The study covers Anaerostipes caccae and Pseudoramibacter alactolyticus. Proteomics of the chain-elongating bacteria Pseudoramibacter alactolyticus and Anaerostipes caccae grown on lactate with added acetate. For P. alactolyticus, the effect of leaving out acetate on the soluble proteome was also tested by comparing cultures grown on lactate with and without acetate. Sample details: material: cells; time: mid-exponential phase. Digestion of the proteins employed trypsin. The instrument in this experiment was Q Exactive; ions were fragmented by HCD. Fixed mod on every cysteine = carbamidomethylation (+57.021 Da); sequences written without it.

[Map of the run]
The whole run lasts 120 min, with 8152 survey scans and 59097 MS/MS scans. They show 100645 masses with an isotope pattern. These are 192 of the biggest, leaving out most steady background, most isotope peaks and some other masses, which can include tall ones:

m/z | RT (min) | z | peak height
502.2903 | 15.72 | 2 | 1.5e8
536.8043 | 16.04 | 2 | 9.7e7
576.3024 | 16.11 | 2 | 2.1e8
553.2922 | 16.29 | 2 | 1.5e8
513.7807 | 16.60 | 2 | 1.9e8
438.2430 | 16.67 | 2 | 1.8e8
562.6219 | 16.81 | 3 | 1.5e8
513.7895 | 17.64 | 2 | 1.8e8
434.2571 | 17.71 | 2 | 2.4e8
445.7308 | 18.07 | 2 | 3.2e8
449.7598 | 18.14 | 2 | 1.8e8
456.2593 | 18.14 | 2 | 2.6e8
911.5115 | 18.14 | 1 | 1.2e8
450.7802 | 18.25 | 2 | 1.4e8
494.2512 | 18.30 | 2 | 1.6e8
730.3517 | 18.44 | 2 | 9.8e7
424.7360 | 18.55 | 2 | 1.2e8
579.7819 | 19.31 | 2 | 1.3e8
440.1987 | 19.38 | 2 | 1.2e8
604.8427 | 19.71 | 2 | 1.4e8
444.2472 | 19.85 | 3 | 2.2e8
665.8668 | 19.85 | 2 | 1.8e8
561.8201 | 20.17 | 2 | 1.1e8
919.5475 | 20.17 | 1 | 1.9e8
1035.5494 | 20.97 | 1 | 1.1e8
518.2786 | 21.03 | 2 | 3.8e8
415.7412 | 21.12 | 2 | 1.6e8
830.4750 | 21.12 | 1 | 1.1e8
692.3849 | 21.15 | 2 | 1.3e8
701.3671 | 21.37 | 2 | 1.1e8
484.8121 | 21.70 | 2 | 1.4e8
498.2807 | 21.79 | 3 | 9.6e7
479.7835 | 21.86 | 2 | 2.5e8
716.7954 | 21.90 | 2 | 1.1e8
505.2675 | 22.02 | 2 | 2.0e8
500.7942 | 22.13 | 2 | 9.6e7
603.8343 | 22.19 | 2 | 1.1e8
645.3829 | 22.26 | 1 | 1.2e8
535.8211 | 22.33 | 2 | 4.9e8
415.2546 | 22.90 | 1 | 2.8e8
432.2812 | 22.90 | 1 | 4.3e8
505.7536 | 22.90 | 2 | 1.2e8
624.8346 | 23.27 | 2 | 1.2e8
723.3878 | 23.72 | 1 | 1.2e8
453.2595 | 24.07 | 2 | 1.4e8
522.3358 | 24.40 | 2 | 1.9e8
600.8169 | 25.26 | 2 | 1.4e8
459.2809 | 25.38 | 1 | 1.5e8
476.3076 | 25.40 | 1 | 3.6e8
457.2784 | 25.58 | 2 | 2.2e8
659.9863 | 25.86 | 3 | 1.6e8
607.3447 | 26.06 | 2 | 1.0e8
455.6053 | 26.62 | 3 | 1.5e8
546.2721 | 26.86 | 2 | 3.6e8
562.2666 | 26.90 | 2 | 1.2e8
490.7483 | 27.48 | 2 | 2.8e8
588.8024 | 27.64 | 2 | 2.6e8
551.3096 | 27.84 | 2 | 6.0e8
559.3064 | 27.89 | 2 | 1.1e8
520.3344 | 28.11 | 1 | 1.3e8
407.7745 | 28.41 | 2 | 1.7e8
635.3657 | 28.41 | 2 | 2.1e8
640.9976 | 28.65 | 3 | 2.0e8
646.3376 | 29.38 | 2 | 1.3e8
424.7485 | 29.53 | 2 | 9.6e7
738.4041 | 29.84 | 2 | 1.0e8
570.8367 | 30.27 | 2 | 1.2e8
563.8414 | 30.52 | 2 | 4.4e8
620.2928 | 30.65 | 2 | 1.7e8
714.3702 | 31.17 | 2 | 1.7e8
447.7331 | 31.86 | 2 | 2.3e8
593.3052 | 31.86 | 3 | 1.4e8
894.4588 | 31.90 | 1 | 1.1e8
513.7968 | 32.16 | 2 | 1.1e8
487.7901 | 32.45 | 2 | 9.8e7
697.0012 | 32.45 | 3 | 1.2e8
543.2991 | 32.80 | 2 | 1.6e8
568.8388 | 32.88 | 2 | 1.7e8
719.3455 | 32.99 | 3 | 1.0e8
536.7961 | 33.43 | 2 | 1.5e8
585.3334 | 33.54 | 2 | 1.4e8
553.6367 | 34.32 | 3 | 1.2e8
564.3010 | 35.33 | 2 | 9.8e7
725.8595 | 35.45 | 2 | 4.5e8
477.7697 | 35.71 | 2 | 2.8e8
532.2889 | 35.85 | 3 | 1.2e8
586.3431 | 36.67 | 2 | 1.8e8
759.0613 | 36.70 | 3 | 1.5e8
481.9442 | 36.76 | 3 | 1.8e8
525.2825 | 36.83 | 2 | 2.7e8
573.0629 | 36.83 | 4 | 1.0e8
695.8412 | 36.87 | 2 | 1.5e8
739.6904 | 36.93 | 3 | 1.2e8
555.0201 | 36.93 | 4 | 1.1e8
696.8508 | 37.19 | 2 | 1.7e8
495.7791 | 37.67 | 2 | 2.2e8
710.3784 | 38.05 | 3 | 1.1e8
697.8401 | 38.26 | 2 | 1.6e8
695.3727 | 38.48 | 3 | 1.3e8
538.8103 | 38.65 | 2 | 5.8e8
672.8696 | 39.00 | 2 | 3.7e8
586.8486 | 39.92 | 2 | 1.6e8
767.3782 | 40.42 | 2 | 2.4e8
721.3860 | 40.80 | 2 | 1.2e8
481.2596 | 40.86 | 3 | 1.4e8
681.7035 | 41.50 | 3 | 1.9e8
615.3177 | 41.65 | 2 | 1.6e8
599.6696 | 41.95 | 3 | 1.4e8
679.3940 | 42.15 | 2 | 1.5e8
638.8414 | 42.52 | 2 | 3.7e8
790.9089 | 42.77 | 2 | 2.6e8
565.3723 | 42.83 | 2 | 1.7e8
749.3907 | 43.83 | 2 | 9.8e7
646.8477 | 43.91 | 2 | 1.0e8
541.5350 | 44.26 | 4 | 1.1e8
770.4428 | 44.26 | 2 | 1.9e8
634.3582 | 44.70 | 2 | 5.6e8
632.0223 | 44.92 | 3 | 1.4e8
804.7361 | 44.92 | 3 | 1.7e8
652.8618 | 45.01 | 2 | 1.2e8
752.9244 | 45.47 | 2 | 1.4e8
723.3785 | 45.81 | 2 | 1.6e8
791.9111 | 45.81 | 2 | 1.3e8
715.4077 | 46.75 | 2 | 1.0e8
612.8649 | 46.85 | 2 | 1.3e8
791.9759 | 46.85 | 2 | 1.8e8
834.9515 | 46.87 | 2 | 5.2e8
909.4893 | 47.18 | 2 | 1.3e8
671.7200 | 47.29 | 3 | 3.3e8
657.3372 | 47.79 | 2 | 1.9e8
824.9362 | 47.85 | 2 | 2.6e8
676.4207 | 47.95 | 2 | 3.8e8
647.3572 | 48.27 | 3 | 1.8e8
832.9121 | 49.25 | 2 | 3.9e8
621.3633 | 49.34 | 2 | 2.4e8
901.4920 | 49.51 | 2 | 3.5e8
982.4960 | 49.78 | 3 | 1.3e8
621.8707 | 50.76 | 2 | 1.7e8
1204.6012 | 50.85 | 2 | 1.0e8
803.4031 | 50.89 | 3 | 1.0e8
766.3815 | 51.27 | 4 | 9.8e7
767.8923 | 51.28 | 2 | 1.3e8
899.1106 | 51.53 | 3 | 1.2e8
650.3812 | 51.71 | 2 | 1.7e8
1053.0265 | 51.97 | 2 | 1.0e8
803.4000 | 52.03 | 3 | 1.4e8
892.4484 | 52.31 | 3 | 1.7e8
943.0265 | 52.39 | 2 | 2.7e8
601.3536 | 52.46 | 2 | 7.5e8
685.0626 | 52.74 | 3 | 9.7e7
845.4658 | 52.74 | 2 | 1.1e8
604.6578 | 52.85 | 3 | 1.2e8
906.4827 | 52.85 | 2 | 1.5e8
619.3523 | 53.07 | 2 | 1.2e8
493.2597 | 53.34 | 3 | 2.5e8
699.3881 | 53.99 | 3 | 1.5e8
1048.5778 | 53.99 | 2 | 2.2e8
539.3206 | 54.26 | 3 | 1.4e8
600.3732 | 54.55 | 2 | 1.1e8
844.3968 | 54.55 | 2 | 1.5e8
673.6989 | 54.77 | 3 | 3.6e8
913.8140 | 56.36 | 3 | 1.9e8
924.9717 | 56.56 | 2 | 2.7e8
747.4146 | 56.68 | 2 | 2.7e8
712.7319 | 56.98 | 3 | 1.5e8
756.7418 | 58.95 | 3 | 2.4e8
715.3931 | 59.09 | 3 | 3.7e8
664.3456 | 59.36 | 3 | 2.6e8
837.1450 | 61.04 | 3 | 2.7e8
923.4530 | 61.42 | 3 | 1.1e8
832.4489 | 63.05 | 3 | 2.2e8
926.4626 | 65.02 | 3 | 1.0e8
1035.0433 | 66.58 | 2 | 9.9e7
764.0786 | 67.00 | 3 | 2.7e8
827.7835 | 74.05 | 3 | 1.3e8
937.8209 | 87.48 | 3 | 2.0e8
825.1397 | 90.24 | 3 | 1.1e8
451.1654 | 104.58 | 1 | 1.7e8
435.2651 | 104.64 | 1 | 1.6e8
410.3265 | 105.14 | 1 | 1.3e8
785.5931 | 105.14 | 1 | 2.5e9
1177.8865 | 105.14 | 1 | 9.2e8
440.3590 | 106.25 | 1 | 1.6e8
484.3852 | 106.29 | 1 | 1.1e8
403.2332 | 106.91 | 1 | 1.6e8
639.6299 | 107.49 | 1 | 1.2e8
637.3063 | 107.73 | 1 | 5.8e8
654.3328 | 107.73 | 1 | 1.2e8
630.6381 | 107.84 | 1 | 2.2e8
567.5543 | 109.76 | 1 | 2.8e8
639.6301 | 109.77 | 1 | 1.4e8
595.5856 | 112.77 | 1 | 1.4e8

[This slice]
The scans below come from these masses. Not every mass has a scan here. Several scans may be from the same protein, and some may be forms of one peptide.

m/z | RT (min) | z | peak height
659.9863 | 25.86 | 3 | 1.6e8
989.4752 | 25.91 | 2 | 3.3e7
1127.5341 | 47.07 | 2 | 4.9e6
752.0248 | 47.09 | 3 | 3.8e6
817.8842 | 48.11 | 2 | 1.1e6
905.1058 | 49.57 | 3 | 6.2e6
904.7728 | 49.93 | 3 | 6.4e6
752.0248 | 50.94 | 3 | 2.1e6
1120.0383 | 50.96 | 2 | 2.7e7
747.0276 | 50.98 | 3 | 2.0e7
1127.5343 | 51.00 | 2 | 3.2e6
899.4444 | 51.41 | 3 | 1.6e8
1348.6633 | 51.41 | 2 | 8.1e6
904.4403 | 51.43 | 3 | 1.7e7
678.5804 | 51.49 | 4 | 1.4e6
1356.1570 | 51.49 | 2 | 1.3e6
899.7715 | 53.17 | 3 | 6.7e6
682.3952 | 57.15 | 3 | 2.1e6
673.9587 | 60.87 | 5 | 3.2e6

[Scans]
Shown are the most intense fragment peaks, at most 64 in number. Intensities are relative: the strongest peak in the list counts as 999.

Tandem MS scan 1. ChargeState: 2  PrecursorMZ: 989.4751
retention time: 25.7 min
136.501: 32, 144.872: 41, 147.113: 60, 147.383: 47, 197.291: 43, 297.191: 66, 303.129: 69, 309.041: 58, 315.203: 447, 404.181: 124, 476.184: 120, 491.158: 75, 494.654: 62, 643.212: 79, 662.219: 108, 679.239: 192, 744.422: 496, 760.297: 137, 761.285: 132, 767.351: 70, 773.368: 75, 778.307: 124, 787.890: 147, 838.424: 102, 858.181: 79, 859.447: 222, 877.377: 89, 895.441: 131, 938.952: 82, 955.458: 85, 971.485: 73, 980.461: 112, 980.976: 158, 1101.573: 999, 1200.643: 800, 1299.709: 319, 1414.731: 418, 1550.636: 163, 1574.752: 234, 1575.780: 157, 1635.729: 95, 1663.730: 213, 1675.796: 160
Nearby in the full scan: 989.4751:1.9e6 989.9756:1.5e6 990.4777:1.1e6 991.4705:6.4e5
Fragment assignments: 1101.573 = y9 | 1200.643 = y10 | 744.422 = y6 | 315.203 = y3 | 1414.731 = y12 | 1299.709 = y11 | 1574.752 = y13 | 859.447 = y7 | 1663.730 = b14 | 679.239 = b6 | 1550.636 = b13 | 1675.796 = y14 | 980.976 = prec-NH3^2 | 787.890 = y13^2 | 760.297 = b7-H2O | 761.285 = b7-NH3 | 895.441 = y15^2 | 778.307 = b7 | 404.181 = b4 | 476.184 = internal-TCDV | 980.461 = prec-H2O^2 | 662.219 = b6-NH3 | 838.424 = y14^2 | 877.377 = b8 | 938.952 = y16^2 | 491.158 = internal-NTCD | 303.129 = b3 | 297.191 = y3-H2O | 147.113 = y1
Proposed peptide: TSNTCDVVLEDCRIPAK
How sure: 0.99
From: Acyl-CoA dehydrogenase, C-terminal domain protein (ANACAC_01346, B0MCQ4, Anaerostipes caccae)

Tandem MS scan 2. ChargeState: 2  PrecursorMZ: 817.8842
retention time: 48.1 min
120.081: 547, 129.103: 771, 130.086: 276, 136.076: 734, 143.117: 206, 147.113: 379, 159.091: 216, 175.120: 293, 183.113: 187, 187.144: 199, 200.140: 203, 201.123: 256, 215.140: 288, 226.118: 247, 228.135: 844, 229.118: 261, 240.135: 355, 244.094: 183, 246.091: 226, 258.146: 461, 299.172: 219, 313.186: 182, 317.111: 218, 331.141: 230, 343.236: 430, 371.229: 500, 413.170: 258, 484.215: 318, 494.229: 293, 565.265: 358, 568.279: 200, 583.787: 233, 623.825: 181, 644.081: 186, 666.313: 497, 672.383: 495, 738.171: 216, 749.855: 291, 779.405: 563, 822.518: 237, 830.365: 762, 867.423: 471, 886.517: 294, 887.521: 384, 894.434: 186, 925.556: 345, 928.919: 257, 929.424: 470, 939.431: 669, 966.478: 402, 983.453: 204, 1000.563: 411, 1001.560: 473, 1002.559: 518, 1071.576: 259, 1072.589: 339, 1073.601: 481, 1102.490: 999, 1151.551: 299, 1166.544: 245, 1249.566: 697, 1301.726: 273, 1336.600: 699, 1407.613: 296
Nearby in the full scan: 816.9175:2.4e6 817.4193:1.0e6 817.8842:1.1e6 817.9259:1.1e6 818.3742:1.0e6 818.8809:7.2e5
Fragment assignments: 1102.490 = y9 | 228.135 = b3 | 129.103 = y1-H2O | 136.076 = immonium Y | 1336.600 = y11 | 1249.566 = y10 | 939.431 = y8 | 779.405 = y7 | 120.081 = immonium F | 666.313 = y6 | 147.113 = y1 | 565.265 = y5 | 1407.613 = y12 | 494.229 = y4 | 130.086 = y1-NH3 | 299.172 = b4 | 200.140 = a3
Proposed peptide: GGIASFYCITAMTDK
How sure: 0.99
From: Acyl-CoA dehydrogenase, C-terminal domain protein (ANACAC_01346, B0MCQ4, Anaerostipes caccae)

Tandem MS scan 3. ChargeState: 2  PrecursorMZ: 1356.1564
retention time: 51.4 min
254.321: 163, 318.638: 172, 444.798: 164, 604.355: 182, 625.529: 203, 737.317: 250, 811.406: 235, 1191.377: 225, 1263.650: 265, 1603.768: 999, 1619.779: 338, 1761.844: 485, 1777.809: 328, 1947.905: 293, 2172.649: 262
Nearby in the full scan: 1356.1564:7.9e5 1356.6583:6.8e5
Fragment assignments: 1603.768 = y15 | 1761.844 = y17 | 1947.905 = y19 | 604.355 = y5
Proposed peptide: GISM(+15.99)FLVDAGTPGLSTGNEEDKMGIR
How sure: 0.60
From: Acyl-CoA dehydrogenase, C-terminal domain protein (ANACAC_01346, B0MCQ4, Anaerostipes caccae), if the peptide is right

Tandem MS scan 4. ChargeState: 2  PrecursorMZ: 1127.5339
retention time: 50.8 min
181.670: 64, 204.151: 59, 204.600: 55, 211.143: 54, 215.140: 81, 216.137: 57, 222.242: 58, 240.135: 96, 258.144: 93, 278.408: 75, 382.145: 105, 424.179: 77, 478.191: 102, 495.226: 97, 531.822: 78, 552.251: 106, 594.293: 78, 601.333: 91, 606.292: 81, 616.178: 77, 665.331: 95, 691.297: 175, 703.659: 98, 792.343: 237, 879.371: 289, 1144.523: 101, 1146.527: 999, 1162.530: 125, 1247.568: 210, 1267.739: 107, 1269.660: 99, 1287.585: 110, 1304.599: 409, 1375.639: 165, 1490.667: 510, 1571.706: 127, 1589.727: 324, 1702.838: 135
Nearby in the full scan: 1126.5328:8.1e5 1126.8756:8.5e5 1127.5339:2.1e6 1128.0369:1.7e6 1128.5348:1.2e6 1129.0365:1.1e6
Fragment assignments: 1146.527 = y11 | 1490.667 = y15 | 1304.599 = y13 | 1589.727 = y16 | 879.371 = y8 | 792.343 = y7 | 1247.568 = y12 | 691.297 = y6 | 1375.639 = y14 | 1702.838 = y17 | 1571.706 = y16-H2O | 1287.585 = y13-NH3 | 552.251 = b5 | 382.145 = internal-SM(+15.99)F | 495.226 = internal-ISM(+15.99)F | 240.135 = b3-H2O | 665.331 = b6 | 258.144 = b3 | 601.333 = b6-CH4SO
Proposed peptide: GISM(+15.99)FLVDAGTPGLSTGNEEDK
How sure: 0.99
From: Acyl-CoA dehydrogenase, C-terminal domain protein (ANACAC_01346, B0MCQ4, Anaerostipes caccae)

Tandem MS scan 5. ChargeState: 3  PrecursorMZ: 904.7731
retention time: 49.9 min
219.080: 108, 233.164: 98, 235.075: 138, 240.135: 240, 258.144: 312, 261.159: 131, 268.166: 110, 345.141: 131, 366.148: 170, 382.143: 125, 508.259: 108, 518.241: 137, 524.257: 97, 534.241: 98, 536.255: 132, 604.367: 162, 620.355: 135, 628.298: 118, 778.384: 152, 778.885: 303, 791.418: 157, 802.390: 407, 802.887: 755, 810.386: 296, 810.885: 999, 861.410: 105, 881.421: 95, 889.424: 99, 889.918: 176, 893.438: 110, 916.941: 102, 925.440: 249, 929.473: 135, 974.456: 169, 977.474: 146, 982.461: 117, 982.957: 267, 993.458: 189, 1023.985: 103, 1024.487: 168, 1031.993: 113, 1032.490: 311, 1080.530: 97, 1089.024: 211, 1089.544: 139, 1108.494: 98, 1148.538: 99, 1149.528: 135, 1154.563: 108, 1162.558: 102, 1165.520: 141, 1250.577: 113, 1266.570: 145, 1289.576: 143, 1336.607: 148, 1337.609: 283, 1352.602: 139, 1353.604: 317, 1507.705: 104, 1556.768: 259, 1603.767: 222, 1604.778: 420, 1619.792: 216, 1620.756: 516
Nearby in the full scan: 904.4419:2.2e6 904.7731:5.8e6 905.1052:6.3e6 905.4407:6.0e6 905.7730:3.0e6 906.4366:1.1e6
Fragment assignments: 810.885 = y15^2 | 1620.756 = y15 | 1604.778 = b17 | 1353.604 = y12 | 258.144 = b3 | 1032.490 = y20^2 | 778.885 = y15-CH4SO^2 | 982.957 = y19^2 | 1556.768 = y15-CH4SO | 925.440 = y18^2 | 240.135 = b3-H2O | 1089.024 = y21^2 | 993.458 = y8 | 889.918 = y17^2 | 366.148 = internal-SMF | 1024.487 = y20-NH3^2+i | 1266.570 = y11 | 1165.520 = y10 | 518.241 = b5-H2O | 929.473 = y8-CH4SO | 620.355 = y5 | 536.255 = b5 | 261.159 = internal-FL | 345.141 = internal-DAGT | 893.438 = y18-CH4SO^2 | 268.166 = internal-PGL | 219.080 = internal-SM | 508.259 = a5 | 861.410 = y16^2 | 1023.985 = y20-NH3^2 | 1162.558 = y22^2 | 233.164 = internal-FL-CO | 1108.494 = y9 | 1080.530 = y21-NH3^2
Proposed peptide: GISMFLVDAGTPGLSTGN(+0.98)EEDKM(+15.99)GIR
How sure: 0.55
Lower-ranked matches: GISMFLVDAGTP(+15.99)GLSTGN(+0.98)EEDKMGIR, 0.40
From: Acyl-CoA dehydrogenase, C-terminal domain protein (ANACAC_01346, B0MCQ4, Anaerostipes caccae)

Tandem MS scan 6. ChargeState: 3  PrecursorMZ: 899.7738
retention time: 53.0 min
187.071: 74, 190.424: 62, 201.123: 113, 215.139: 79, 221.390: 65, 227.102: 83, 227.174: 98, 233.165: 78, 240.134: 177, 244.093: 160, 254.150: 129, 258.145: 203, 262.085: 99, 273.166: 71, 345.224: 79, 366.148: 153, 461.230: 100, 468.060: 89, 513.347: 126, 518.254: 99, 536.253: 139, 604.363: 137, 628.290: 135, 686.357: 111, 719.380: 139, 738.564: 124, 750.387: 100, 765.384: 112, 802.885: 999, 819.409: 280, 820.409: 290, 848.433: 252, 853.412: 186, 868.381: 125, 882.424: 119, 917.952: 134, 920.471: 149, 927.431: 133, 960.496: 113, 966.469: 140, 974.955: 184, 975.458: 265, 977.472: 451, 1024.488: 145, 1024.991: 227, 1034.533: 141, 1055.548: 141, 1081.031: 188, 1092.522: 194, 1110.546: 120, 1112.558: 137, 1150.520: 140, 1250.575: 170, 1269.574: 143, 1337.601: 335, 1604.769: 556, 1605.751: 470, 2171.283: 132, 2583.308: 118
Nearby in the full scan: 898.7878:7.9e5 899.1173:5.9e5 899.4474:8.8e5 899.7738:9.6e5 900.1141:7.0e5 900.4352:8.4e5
Fragment assignments: 802.885 = y15^2 | 1604.769 = b17 | 977.472 = y8 | 1337.601 = y12 | 975.458 = y19^2+i | 848.433 = y7 | 1024.991 = y20^2+i | 258.145 = b3 | 1092.522 = b11 | 1081.031 = y21^2 | 853.412 = y16^2 | 974.955 = y19^2 | 240.134 = b3-H2O | 1250.575 = y11 | 244.093 = internal-DAG | 366.148 = internal-SMF | 1024.488 = y20^2 | 536.253 = b5 | 719.380 = y6 | 604.363 = y5 | 201.123 = internal-IS | 345.224 = y3 | 187.071 = internal-DA
Proposed peptide: GISMFLVDAGTPGLSTGN(+0.98)EEDKMGIR selected as M+1
How sure: 0.90
From: Acyl-CoA dehydrogenase, C-terminal domain protein (ANACAC_01346, B0MCQ4, Anaerostipes caccae)

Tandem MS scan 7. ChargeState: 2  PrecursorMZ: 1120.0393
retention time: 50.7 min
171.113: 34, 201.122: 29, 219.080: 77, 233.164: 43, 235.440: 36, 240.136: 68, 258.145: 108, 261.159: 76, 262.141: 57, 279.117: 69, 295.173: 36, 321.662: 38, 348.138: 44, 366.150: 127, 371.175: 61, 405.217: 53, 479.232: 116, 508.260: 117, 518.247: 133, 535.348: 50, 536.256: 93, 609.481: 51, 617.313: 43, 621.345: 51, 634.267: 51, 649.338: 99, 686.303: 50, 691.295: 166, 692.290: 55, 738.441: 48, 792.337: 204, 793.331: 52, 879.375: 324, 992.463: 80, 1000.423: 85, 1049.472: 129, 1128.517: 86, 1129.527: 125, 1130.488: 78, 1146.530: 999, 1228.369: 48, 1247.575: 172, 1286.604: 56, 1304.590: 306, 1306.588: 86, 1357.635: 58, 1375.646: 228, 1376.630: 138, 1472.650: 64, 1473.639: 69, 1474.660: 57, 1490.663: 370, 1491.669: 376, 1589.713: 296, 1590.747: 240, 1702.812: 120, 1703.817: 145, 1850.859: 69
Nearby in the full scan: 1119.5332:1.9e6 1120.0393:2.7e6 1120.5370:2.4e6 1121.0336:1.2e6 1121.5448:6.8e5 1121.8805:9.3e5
Fragment assignments: 1146.530 = y11 | 1491.669 = y15+i | 1490.663 = y15 | 879.375 = y8 | 1304.590 = y13 | 1589.713 = y16 | 1375.646 = y14 | 792.337 = y7 | 1247.575 = y12 | 691.295 = y6 | 1703.817 = y17+i | 518.247 = b5-H2O | 1049.472 = y10 | 366.150 = internal-SMF | 1129.527 = y11-H2O+i | 1702.812 = y17 | 508.260 = a5 | 479.232 = internal-ISMF | 258.145 = b3 | 649.338 = b6 | 536.256 = b5 | 1128.517 = y11-H2O | 992.463 = y9 | 219.080 = internal-SM | 261.159 = internal-FL | 279.117 = internal-MF | 1473.639 = y15-NH3 | 240.136 = b3-H2O | 1472.650 = y15-H2O | 371.175 = b4-H2O | 1357.635 = y14-H2O | 262.141 = y2 | 1286.604 = y13-H2O | 634.267 = y5 | 621.345 = a6 | 348.138 = internal-SMF-H2O | 233.164 = internal-FL-CO | 171.113 = b2 | 201.122 = internal-IS
Proposed peptide: GISMFLVDAGTPGLSTGNEEDK selected as M+1
How sure: 0.99
From: Acyl-CoA dehydrogenase, C-terminal domain protein (ANACAC_01346, B0MCQ4, Anaerostipes caccae)

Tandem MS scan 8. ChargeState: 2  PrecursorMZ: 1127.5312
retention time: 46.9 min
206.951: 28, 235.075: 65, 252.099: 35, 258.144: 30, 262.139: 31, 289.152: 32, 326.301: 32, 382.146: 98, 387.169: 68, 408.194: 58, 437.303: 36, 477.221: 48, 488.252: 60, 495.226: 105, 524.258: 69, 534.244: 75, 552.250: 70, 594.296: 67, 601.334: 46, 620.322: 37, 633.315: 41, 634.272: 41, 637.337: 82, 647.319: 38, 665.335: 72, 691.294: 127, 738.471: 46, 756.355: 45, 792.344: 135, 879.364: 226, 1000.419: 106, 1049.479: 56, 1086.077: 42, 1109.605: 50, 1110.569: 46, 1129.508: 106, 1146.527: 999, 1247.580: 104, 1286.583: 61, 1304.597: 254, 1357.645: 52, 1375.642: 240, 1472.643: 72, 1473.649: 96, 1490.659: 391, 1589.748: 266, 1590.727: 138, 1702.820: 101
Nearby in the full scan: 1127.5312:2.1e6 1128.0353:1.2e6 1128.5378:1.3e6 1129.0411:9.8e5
The same precursor as scan 4, but 4 min earlier. The peaks in common include that scan's y8, y11, y12, y13, y14, y15, y16 and y17.
Fragment assignments: 1146.527 = y11 | 1490.659 = y15 | 1589.748 = y16 | 1304.597 = y13 | 1375.642 = y14 | 879.364 = y8 | 792.344 = y7 | 691.294 = y6 | 1129.508 = y11-NH3 | 495.226 = internal-ISM(+15.99)F | 1247.580 = y12 | 1702.820 = y17 | 382.146 = internal-SM(+15.99)F | 1473.649 = y15-NH3 | 637.337 = a6 | 534.244 = b5-H2O | 1472.643 = y15-H2O | 665.335 = b6 | 552.250 = b5 | 524.258 = a5 | 387.169 = b4-H2O | 235.075 = internal-SM(+15.99) | 1286.583 = y13-H2O | 488.252 = b5-CH4SO | 408.194 = internal-M(+15.99)FL | 1049.479 = y10 | 1357.645 = y14-H2O | 601.334 = b6-CH4SO | 634.272 = y5 | 647.319 = b6-H2O | 262.139 = y2 | 258.144 = b3
Proposed peptide: GISM(+15.99)FLVDAGTPGLSTGNEEDK
How sure: 0.99
From: Acyl-CoA dehydrogenase, C-terminal domain protein (ANACAC_01346, B0MCQ4, Anaerostipes caccae)

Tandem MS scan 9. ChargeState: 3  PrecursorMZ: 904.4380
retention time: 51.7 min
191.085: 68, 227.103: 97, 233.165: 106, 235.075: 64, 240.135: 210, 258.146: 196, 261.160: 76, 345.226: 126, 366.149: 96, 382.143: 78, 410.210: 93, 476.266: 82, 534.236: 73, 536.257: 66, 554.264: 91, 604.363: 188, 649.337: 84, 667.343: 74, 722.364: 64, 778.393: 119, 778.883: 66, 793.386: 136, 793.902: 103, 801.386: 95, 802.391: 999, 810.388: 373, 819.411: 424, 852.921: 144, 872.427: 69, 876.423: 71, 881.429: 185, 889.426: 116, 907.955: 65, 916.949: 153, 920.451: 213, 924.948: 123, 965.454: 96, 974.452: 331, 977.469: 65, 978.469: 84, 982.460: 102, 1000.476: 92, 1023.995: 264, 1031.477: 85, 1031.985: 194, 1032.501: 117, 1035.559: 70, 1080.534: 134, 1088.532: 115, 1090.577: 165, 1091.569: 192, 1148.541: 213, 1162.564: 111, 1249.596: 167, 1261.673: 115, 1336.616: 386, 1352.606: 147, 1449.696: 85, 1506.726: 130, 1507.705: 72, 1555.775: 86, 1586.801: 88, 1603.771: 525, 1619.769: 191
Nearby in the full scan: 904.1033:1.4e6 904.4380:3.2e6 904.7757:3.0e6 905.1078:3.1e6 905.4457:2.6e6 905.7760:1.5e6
Relative to scan 4, the neutral mass is about 457.24 Da heavier. Shared peaks include that scan's b3. Moved by the same mass: that scan's y6 to 1148.541 (y10 here), y7 to 1249.596 (y11 here), y8 to 1336.616 (y12 here), y11 to 1603.771 (y15 here).
Fragment assignments: 802.391 = y15^2 | 1603.771 = y15 | 1336.616 = y12 | 974.452 = y19^2 | 1023.995 = y20^2 | 1148.541 = y10 | 240.135 = b3-H2O | 258.146 = b3 | 604.363 = y5 | 881.429 = y17^2 | 1249.596 = y11 | 916.949 = y18^2 | 852.921 = y16^2 | 793.386 = y15-H2O^2 | 1080.534 = y21^2 | 1506.726 = y14 | 345.226 = y3 | 233.165 = internal-FL-CO | 965.454 = y19-H2O^2 | 1449.696 = y13 | 476.266 = y4 | 382.143 = internal-SM(+15.99)F | 261.160 = internal-FL | 534.236 = b5-H2O | 872.427 = y17-H2O^2 | 907.955 = y18-H2O^2 | 977.469 = y8 | 235.075 = internal-SM(+15.99)
Proposed peptide: GISM(+15.99)FLVDAGTPGLSTGNEEDKMGIR
How sure: 0.98
From: Acyl-CoA dehydrogenase, C-terminal domain protein (ANACAC_01346, B0MCQ4, Anaerostipes caccae)

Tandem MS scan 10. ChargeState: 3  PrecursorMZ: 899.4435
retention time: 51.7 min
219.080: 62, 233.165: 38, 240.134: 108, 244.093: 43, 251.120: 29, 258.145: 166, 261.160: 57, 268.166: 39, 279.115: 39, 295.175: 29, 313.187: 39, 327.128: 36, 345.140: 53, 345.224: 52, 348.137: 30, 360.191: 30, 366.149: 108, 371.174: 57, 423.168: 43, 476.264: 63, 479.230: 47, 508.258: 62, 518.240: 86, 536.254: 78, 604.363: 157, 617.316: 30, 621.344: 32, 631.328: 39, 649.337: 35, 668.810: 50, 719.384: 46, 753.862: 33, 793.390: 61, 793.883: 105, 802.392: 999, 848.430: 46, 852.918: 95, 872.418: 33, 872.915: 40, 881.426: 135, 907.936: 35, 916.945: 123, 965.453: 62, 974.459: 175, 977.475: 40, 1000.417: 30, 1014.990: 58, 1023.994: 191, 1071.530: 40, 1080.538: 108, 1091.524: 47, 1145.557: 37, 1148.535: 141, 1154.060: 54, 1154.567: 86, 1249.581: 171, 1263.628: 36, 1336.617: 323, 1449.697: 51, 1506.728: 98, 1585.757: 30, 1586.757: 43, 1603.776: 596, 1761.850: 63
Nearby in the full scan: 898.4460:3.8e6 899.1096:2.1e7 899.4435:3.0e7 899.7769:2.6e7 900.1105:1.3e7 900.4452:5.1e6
Fragment assignments: 802.392 = y15^2 | 1603.776 = y15 | 1336.617 = y12 | 1023.994 = y20^2 | 974.459 = y19^2 | 1249.581 = y11 | 258.145 = b3 | 604.363 = y5 | 1148.535 = y10 | 881.426 = y17^2 | 916.945 = y18^2 | 240.134 = b3-H2O | 1080.538 = y21^2 | 366.149 = internal-SMF | 793.883 = y15-NH3^2 | 1506.728 = y14 | 852.918 = y16^2 | 518.240 = b5-H2O | 1154.567 = y22^2+i | 536.254 = b5 | 476.264 = y4 | 1761.850 = y17 | 219.080 = internal-SM | 965.453 = y19-H2O^2 | 508.258 = a5 | 793.390 = y15-H2O^2 | 1014.990 = y20-H2O^2 | 261.160 = internal-FL | 371.174 = b4-H2O | 1154.060 = y22^2 | 345.140 = internal-DAGT | 345.224 = y3 | 1449.697 = y13 | 668.810 = y12^2 | 479.230 = internal-ISMF | 1091.524 = y9 | 719.384 = y6 | 848.430 = y7 | 244.093 = internal-NE | 1586.757 = y15-H2O+i | 872.915 = y17-NH3^2 | 1071.530 = y21-H2O^2 | 977.475 = y8 | 268.166 = internal-PGL | 279.115 = internal-MF | 631.328 = b6-H2O | 233.165 = internal-FL-CO | 1145.557 = y22-NH3^2 | 649.337 = b6 | 907.936 = y18-H2O^2 | 872.418 = y17-H2O^2 | 753.862 = y14^2 | 621.344 = a6 | 360.191 = y6^2 | 1585.757 = y15-H2O | 348.137 = internal-SMF-H2O | 251.120 = internal-MF-CO
Proposed peptide: GISMFLVDAGTPGLSTGNEEDKMGIR selected as M+1
How sure: 0.99
From: Acyl-CoA dehydrogenase, C-terminal domain protein (ANACAC_01346, B0MCQ4, Anaerostipes caccae)

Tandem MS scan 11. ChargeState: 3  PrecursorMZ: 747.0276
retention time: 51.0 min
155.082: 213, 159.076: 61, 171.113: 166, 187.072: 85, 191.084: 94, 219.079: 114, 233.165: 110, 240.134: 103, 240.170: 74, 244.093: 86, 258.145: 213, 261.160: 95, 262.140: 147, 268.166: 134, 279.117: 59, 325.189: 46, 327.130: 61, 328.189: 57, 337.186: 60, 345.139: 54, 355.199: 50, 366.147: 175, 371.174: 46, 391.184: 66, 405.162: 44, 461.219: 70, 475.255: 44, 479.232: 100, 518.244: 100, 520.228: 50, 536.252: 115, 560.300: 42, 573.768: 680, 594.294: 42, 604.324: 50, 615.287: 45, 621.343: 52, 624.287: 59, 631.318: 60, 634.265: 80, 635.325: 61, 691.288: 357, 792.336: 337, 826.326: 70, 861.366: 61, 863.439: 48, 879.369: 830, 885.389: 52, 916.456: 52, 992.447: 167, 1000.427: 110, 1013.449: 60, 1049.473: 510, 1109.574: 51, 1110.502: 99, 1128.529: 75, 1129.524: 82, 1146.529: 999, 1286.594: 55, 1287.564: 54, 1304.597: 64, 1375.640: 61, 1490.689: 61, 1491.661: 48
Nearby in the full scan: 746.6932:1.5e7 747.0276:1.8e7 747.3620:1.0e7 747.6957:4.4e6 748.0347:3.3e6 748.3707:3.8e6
Fragment assignments: 1146.529 = y11 | 879.369 = y8 | 573.768 = y11^2 | 1049.473 = y10 | 691.288 = y6 | 792.336 = y7 | 258.145 = b3 | 155.082 = internal-PG | 366.147 = internal-SMF | 992.447 = y9 | 171.113 = b2 | 262.140 = y2 | 268.166 = internal-PGL | 536.252 = b5 | 219.079 = internal-SM | 233.165 = internal-FL-CO | 240.134 = b3-H2O | 518.244 = b5-H2O | 479.232 = internal-ISMF | 261.160 = internal-FL | 191.084 = internal-SM-CO | 244.093 = internal-NE | 187.072 = internal-DA | 1129.524 = y11-H2O+i | 634.265 = y5 | 1128.529 = y11-H2O | 391.184 = y3 | 1304.597 = y13 | 861.366 = y8-H2O | 1375.640 = y14 | 159.076 = internal-GT | 631.318 = b6-H2O | 624.287 = y12^2 | 279.117 = internal-MF | 328.189 = internal-LVD | 1286.594 = y13-H2O | 1287.564 = y13-NH3 | 345.139 = internal-DAGT | 916.456 = b9-H2O | 520.228 = y4 | 355.199 = internal-PGLS | 863.439 = b8 | 371.174 = b4-H2O | 615.287 = y12-H2O^2 | 475.255 = internal-FLVD
Proposed peptide: GISMFLVDAGTPGLSTGNEEDK selected as M+1
How sure: 0.99
From: Acyl-CoA dehydrogenase, C-terminal domain protein (ANACAC_01346, B0MCQ4, Anaerostipes caccae)

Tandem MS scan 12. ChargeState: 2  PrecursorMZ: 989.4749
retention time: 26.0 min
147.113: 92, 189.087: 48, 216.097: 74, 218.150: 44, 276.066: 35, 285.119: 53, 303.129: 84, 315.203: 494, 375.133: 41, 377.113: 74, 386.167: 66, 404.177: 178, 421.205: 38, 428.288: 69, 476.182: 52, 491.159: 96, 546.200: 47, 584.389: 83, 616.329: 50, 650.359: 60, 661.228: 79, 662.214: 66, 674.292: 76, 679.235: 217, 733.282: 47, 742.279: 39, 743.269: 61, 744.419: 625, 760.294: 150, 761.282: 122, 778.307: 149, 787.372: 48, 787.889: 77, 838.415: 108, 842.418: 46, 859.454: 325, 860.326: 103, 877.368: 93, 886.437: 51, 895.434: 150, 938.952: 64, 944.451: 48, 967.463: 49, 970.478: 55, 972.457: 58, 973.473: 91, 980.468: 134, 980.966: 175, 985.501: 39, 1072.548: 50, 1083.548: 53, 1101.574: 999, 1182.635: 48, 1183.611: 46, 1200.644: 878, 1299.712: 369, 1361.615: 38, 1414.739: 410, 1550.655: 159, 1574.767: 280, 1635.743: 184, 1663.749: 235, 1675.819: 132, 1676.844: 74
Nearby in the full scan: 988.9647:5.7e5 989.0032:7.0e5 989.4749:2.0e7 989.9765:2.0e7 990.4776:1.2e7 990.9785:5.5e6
Same precursor as scan 1 and at about the same time. Recurring here: that scan's y11, y12, y13, y13^2, y14, y14^2, y15^2 and y16^2.
Fragment assignments: 1101.574 = y9 | 1200.644 = y10 | 744.419 = y6 | 315.203 = y3 | 1414.739 = y12 | 1299.712 = y11 | 859.454 = y7 | 1574.767 = y13 | 1663.749 = b14 | 679.235 = b6 | 1635.743 = a14 | 404.177 = b4 | 980.966 = prec-NH3^2 | 1550.655 = b13 | 895.434 = y15^2 | 760.294 = b7-H2O | 778.307 = b7 | 980.468 = prec-H2O^2 | 1675.819 = y14 | 761.282 = b7-NH3 | 838.415 = y14^2 | 491.159 = internal-NTCD | 877.368 = b8 | 147.113 = y1 | 303.129 = b3 | 584.389 = y5 | 661.228 = b6-H2O | 787.889 = y13^2 | 377.113 = internal-TCD | 216.097 = internal-NT | 428.288 = y4 | 662.214 = b6-NH3 | 386.167 = b4-H2O | 938.952 = y16^2 | 650.359 = y11^2 | 972.457 = b9-H2O | 970.478 = y8-H2O | 285.119 = b3-H2O | 476.182 = internal-TCDV | 886.437 = y15-H2O^2 | 1182.635 = y10-H2O | 189.087 = b2 | 546.200 = b5-H2O | 842.418 = y7-NH3 | 1183.611 = y10-NH3 | 218.150 = y2 | 375.133 = internal-CDV | 276.066 = internal-CD
Proposed peptide: TSNTCDVVLEDCRIPAK
How sure: 0.99
From: Acyl-CoA dehydrogenase, C-terminal domain protein (ANACAC_01346, B0MCQ4, Anaerostipes caccae)

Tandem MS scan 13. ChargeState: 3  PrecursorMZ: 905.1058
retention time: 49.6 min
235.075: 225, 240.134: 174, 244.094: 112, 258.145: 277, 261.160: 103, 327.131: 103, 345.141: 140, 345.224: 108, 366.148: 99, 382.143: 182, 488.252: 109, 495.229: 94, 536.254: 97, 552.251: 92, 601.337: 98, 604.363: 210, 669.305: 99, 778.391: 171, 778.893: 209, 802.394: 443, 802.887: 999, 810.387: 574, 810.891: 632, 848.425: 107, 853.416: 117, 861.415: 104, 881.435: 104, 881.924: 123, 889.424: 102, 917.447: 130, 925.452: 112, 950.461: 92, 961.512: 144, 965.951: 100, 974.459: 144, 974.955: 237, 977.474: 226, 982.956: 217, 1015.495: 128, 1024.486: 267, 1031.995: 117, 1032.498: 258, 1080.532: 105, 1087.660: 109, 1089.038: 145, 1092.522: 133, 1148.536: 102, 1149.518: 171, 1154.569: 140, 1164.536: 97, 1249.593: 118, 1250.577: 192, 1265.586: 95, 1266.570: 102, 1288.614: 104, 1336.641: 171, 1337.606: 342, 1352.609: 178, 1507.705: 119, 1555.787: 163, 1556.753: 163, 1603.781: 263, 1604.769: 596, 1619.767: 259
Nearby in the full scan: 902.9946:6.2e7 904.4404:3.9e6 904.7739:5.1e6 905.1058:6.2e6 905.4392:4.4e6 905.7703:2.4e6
Fragment assignments: 802.394 = y15^2 | 258.145 = b3 | 1603.781 = y15 | 974.955 = y19^2+i | 977.474 = y8 | 604.363 = y5 | 382.143 = internal-SM(+15.99)F | 240.134 = b3-H2O | 974.459 = y19^2 | 345.141 = internal-DAGT | 1015.495 = y20-NH3^2 | 1249.593 = y11 | 244.094 = internal-DAG | 488.252 = b5-CH4SO | 345.224 = y3 | 848.425 = y7 | 1080.532 = y21^2 | 881.435 = y17^2 | 861.415 = b8-H2O | 1148.536 = y10 | 965.951 = y19-NH3^2 | 601.337 = b6-CH4SO | 495.229 = internal-ISM(+15.99)F | 552.251 = b5 | 950.461 = b9
Proposed peptide: GISM(+15.99)FLVDAGTPGLSTGNEEDKMGIR selected as M+2
How sure: 0.80
Lower-ranked matches: GISMFLVDAGTP(+15.99)GLSTGNEEDKMGIR selected as M+2, 0.10
From: Acyl-CoA dehydrogenase, C-terminal domain protein (ANACAC_01346, B0MCQ4, Anaerostipes caccae)

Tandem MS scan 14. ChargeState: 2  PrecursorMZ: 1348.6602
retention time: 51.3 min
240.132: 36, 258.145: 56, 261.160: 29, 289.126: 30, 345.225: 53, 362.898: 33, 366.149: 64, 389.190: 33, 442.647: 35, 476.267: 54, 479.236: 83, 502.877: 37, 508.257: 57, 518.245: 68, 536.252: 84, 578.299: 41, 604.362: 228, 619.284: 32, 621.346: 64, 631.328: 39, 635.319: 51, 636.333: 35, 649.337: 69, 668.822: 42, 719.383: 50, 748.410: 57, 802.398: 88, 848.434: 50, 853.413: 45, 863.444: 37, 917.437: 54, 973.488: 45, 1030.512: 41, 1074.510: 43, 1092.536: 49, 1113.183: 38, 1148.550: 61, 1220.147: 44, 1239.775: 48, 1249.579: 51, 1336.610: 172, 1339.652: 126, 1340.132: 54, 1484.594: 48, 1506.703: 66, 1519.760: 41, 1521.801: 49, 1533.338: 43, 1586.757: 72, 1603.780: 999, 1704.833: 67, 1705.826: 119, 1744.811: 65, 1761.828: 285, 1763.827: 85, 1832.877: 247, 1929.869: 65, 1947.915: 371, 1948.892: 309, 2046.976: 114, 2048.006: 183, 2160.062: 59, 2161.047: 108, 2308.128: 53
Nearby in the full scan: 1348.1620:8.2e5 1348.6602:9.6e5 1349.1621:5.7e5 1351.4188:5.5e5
Fragment assignments: 1603.780 = y15 | 1947.915 = y19 | 1761.828 = y17 | 1832.877 = y18 | 604.362 = y5 | 1336.610 = y12 | 1339.652 = prec-NH3^2 | 1705.826 = y16+i | 2046.976 = y20 | 2161.047 = y21+i | 802.398 = y15^2 | 536.252 = b5 | 479.236 = internal-ISMF | 1586.757 = b17-H2O | 649.337 = b6 | 518.245 = b5-H2O | 1704.833 = y16 | 1506.703 = y14 | 1929.869 = y19-H2O | 1744.811 = y17-NH3 | 621.346 = a6 | 366.149 = internal-SMF | 1148.550 = y10 | 2160.062 = y21 | 508.257 = a5 | 748.410 = b7 | 258.145 = b3 | 476.267 = y4 | 345.225 = y3 | 1249.579 = y11 | 848.434 = y7 | 719.383 = y6 | 1092.536 = b11 | 973.488 = b10-H2O | 1074.510 = b11-H2O | 631.328 = b6-H2O | 863.444 = b8 | 240.132 = b3-H2O | 389.190 = b4 | 261.160 = internal-FL
Proposed peptide: GISMFLVDAGTPGLSTGNEEDKMGIR selected as M+1
How sure: 0.99
From: Acyl-CoA dehydrogenase, C-terminal domain protein (ANACAC_01346, B0MCQ4, Anaerostipes caccae)

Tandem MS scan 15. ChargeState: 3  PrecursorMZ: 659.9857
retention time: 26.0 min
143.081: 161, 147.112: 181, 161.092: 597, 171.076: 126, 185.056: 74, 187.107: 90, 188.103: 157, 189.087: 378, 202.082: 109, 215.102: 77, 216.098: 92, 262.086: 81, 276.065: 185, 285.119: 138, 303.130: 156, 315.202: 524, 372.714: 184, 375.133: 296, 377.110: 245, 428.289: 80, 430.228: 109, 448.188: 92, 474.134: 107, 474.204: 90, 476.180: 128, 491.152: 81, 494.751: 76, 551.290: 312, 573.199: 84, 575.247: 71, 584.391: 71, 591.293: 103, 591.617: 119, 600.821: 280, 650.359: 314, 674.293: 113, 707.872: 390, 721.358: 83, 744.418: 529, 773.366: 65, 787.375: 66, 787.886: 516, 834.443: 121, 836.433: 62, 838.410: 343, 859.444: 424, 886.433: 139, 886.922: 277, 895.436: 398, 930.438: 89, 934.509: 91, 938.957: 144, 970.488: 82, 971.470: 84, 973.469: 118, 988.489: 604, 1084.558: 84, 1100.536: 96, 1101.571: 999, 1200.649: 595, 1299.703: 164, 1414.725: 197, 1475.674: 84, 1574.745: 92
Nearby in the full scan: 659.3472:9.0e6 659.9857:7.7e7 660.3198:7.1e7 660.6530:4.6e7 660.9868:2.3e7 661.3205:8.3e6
Same neutral mass as scan 12, at another charge and at about the same time. Shared peaks include that scan's y10, y11, y11^2, y12, y13^2, y14^2, y15^2 and y16^2.
Fragment assignments: 1101.571 = y9 | 988.489 = y8 | 161.092 = a2 | 1200.649 = y10 | 744.418 = y6 | 315.202 = y3 | 787.886 = y13^2 | 859.444 = y7 | 895.436 = y15^2 | 707.872 = y12^2 | 189.087 = b2 | 838.410 = y14^2 | 650.359 = y11^2 | 551.290 = y9^2 | 375.133 = internal-CDV | 600.821 = y10^2 | 886.922 = y15-NH3^2 | 377.110 = internal-TCD | 1414.725 = y12 | 276.065 = internal-CD | 372.714 = y6^2 | 147.112 = y1 | 1299.703 = y11 | 188.103 = internal-NT-CO | 303.130 = b3 | 938.957 = y16^2 | 886.433 = y15-H2O^2 | 285.119 = b3-H2O | 476.180 = internal-TCDV | 171.076 = b2-H2O | 430.228 = y7^2 | 202.082 = internal-SN | 216.098 = internal-NT | 474.204 = internal-CDVV | 187.107 = internal-DV-CO | 930.438 = y16-NH3^2 | 1084.558 = y9-NH3 | 971.470 = y8-NH3 | 970.488 = y8-H2O | 262.086 = internal-TC | 428.289 = y4 | 215.102 = internal-DV | 494.751 = y8^2 | 584.391 = y5
Proposed peptide: TSNTCDVVLEDCRIPAK
How sure: 0.99
From: Acyl-CoA dehydrogenase, C-terminal domain protein (ANACAC_01346, B0MCQ4, Anaerostipes caccae)

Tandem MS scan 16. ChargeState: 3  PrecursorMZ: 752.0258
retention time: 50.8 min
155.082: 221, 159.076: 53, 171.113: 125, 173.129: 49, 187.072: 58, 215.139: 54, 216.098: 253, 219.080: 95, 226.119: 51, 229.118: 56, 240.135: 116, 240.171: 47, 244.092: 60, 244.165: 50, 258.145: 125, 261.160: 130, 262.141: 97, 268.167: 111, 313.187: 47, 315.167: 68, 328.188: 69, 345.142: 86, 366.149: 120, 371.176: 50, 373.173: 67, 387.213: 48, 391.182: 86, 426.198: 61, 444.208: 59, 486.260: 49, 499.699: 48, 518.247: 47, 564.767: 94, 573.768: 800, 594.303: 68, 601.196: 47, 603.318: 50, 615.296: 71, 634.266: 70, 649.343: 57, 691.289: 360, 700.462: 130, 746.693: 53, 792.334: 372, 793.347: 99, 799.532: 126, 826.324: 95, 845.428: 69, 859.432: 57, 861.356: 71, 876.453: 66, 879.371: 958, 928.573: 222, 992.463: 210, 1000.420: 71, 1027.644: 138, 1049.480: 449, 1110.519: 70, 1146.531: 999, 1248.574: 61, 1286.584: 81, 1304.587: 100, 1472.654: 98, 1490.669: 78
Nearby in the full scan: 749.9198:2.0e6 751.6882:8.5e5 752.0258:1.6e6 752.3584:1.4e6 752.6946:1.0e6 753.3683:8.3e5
Same neutral mass as scan 4, at another charge and at about the same time. Shared peaks include scan 4's b3, y6, y7, y8, y11, y13 and y15.
Fragment assignments: 1146.531 = y11 | 879.371 = y8 | 573.768 = y11^2 | 1049.480 = y10 | 792.334 = y7 | 691.289 = y6 | 216.098 = internal-NE-CO | 155.082 = internal-PG | 992.463 = y9 | 261.160 = internal-FL | 171.113 = b2 | 258.145 = b3 | 240.135 = b3-H2O | 268.167 = internal-PGL | 1304.587 = y13 | 1472.654 = y15-H2O | 262.141 = y2 | 564.767 = y11-H2O^2 | 345.142 = internal-DAGT | 391.182 = y3 | 1286.584 = y13-H2O | 1490.669 = y15 | 861.356 = y8-H2O | 634.266 = y5 | 328.188 = internal-LVD | 373.173 = y3-H2O | 244.092 = internal-NE | 187.072 = internal-DA | 159.076 = internal-GT
Proposed peptide: GISM(+15.99)FLVDAGTPGLSTGNEEDK
How sure: 0.99
From: Acyl-CoA dehydrogenase, C-terminal domain protein (ANACAC_01346, B0MCQ4, Anaerostipes caccae)

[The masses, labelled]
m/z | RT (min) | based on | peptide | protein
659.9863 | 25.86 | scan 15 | TSNTCDVVLEDCRIPAK | Acyl-CoA dehydrogenase, C-terminal domain protein (B0MCQ4)
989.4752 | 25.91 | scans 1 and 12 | TSNTCDVVLEDCRIPAK | Acyl-CoA dehydrogenase, C-terminal domain protein (B0MCQ4)
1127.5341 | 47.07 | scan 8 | GISM(+15.99)FLVDAGTPGLSTGNEEDK | Acyl-CoA dehydrogenase, C-terminal domain protein (B0MCQ4)
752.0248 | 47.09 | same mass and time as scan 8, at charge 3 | GISM(+15.99)FLVDAGTPGLSTGNEEDK | Acyl-CoA dehydrogenase, C-terminal domain protein (B0MCQ4)
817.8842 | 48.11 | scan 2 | GGIASFYCITAMTDK | Acyl-CoA dehydrogenase, C-terminal domain protein (B0MCQ4)
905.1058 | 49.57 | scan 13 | GISM(+15.99)FLVDAGTPGLSTGNEEDKMGIR selected as M+2 (site uncertain) | Acyl-CoA dehydrogenase, C-terminal domain protein (B0MCQ4)
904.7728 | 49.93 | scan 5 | GISMFLVDAGTPGLSTGN(+0.98)EEDKM(+15.99)GIR (site uncertain) | Acyl-CoA dehydrogenase, C-terminal domain protein (B0MCQ4)
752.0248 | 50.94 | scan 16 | GISM(+15.99)FLVDAGTPGLSTGNEEDK | Acyl-CoA dehydrogenase, C-terminal domain protein (B0MCQ4)
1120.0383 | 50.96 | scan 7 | GISMFLVDAGTPGLSTGNEEDK selected as M+1 | Acyl-CoA dehydrogenase, C-terminal domain protein (B0MCQ4)
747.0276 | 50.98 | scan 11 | GISMFLVDAGTPGLSTGNEEDK selected as M+1 | Acyl-CoA dehydrogenase, C-terminal domain protein (B0MCQ4)
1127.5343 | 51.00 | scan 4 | GISM(+15.99)FLVDAGTPGLSTGNEEDK | Acyl-CoA dehydrogenase, C-terminal domain protein (B0MCQ4)
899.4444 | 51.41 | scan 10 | GISMFLVDAGTPGLSTGNEEDKMGIR selected as M+1 | Acyl-CoA dehydrogenase, C-terminal domain protein (B0MCQ4)
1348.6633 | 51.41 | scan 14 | GISMFLVDAGTPGLSTGNEEDKMGIR selected as M+1 | Acyl-CoA dehydrogenase, C-terminal domain protein (B0MCQ4)
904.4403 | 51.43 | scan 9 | GISM(+15.99)FLVDAGTPGLSTGNEEDKMGIR | Acyl-CoA dehydrogenase, C-terminal domain protein (B0MCQ4)
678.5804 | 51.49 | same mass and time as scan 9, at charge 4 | GISM(+15.99)FLVDAGTPGLSTGNEEDKMGIR | Acyl-CoA dehydrogenase, C-terminal domain protein (B0MCQ4)
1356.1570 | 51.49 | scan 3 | GISM(+15.99)FLVDAGTPGLSTGNEEDKMGIR (uncertain) | Acyl-CoA dehydrogenase, C-terminal domain protein (B0MCQ4), if the peptide is right
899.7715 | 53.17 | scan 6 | GISMFLVDAGTPGLSTGN(+0.98)EEDKMGIR selected as M+1 | Acyl-CoA dehydrogenase, C-terminal domain protein (B0MCQ4)
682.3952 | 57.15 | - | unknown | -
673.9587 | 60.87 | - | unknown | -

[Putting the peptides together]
- Scans 1, 2, 4, 5, 6, 7, 8, 9, 10, 11, 12, 13, 14, 15 and 16: 4 peptides of Acyl-CoA dehydrogenase, C-terminal domain protein (ANACAC_01346, B0MCQ4, Anaerostipes caccae). These scans cover residues 158-172 and 178-220 of its 378 residues. Scan 3 may belong here too.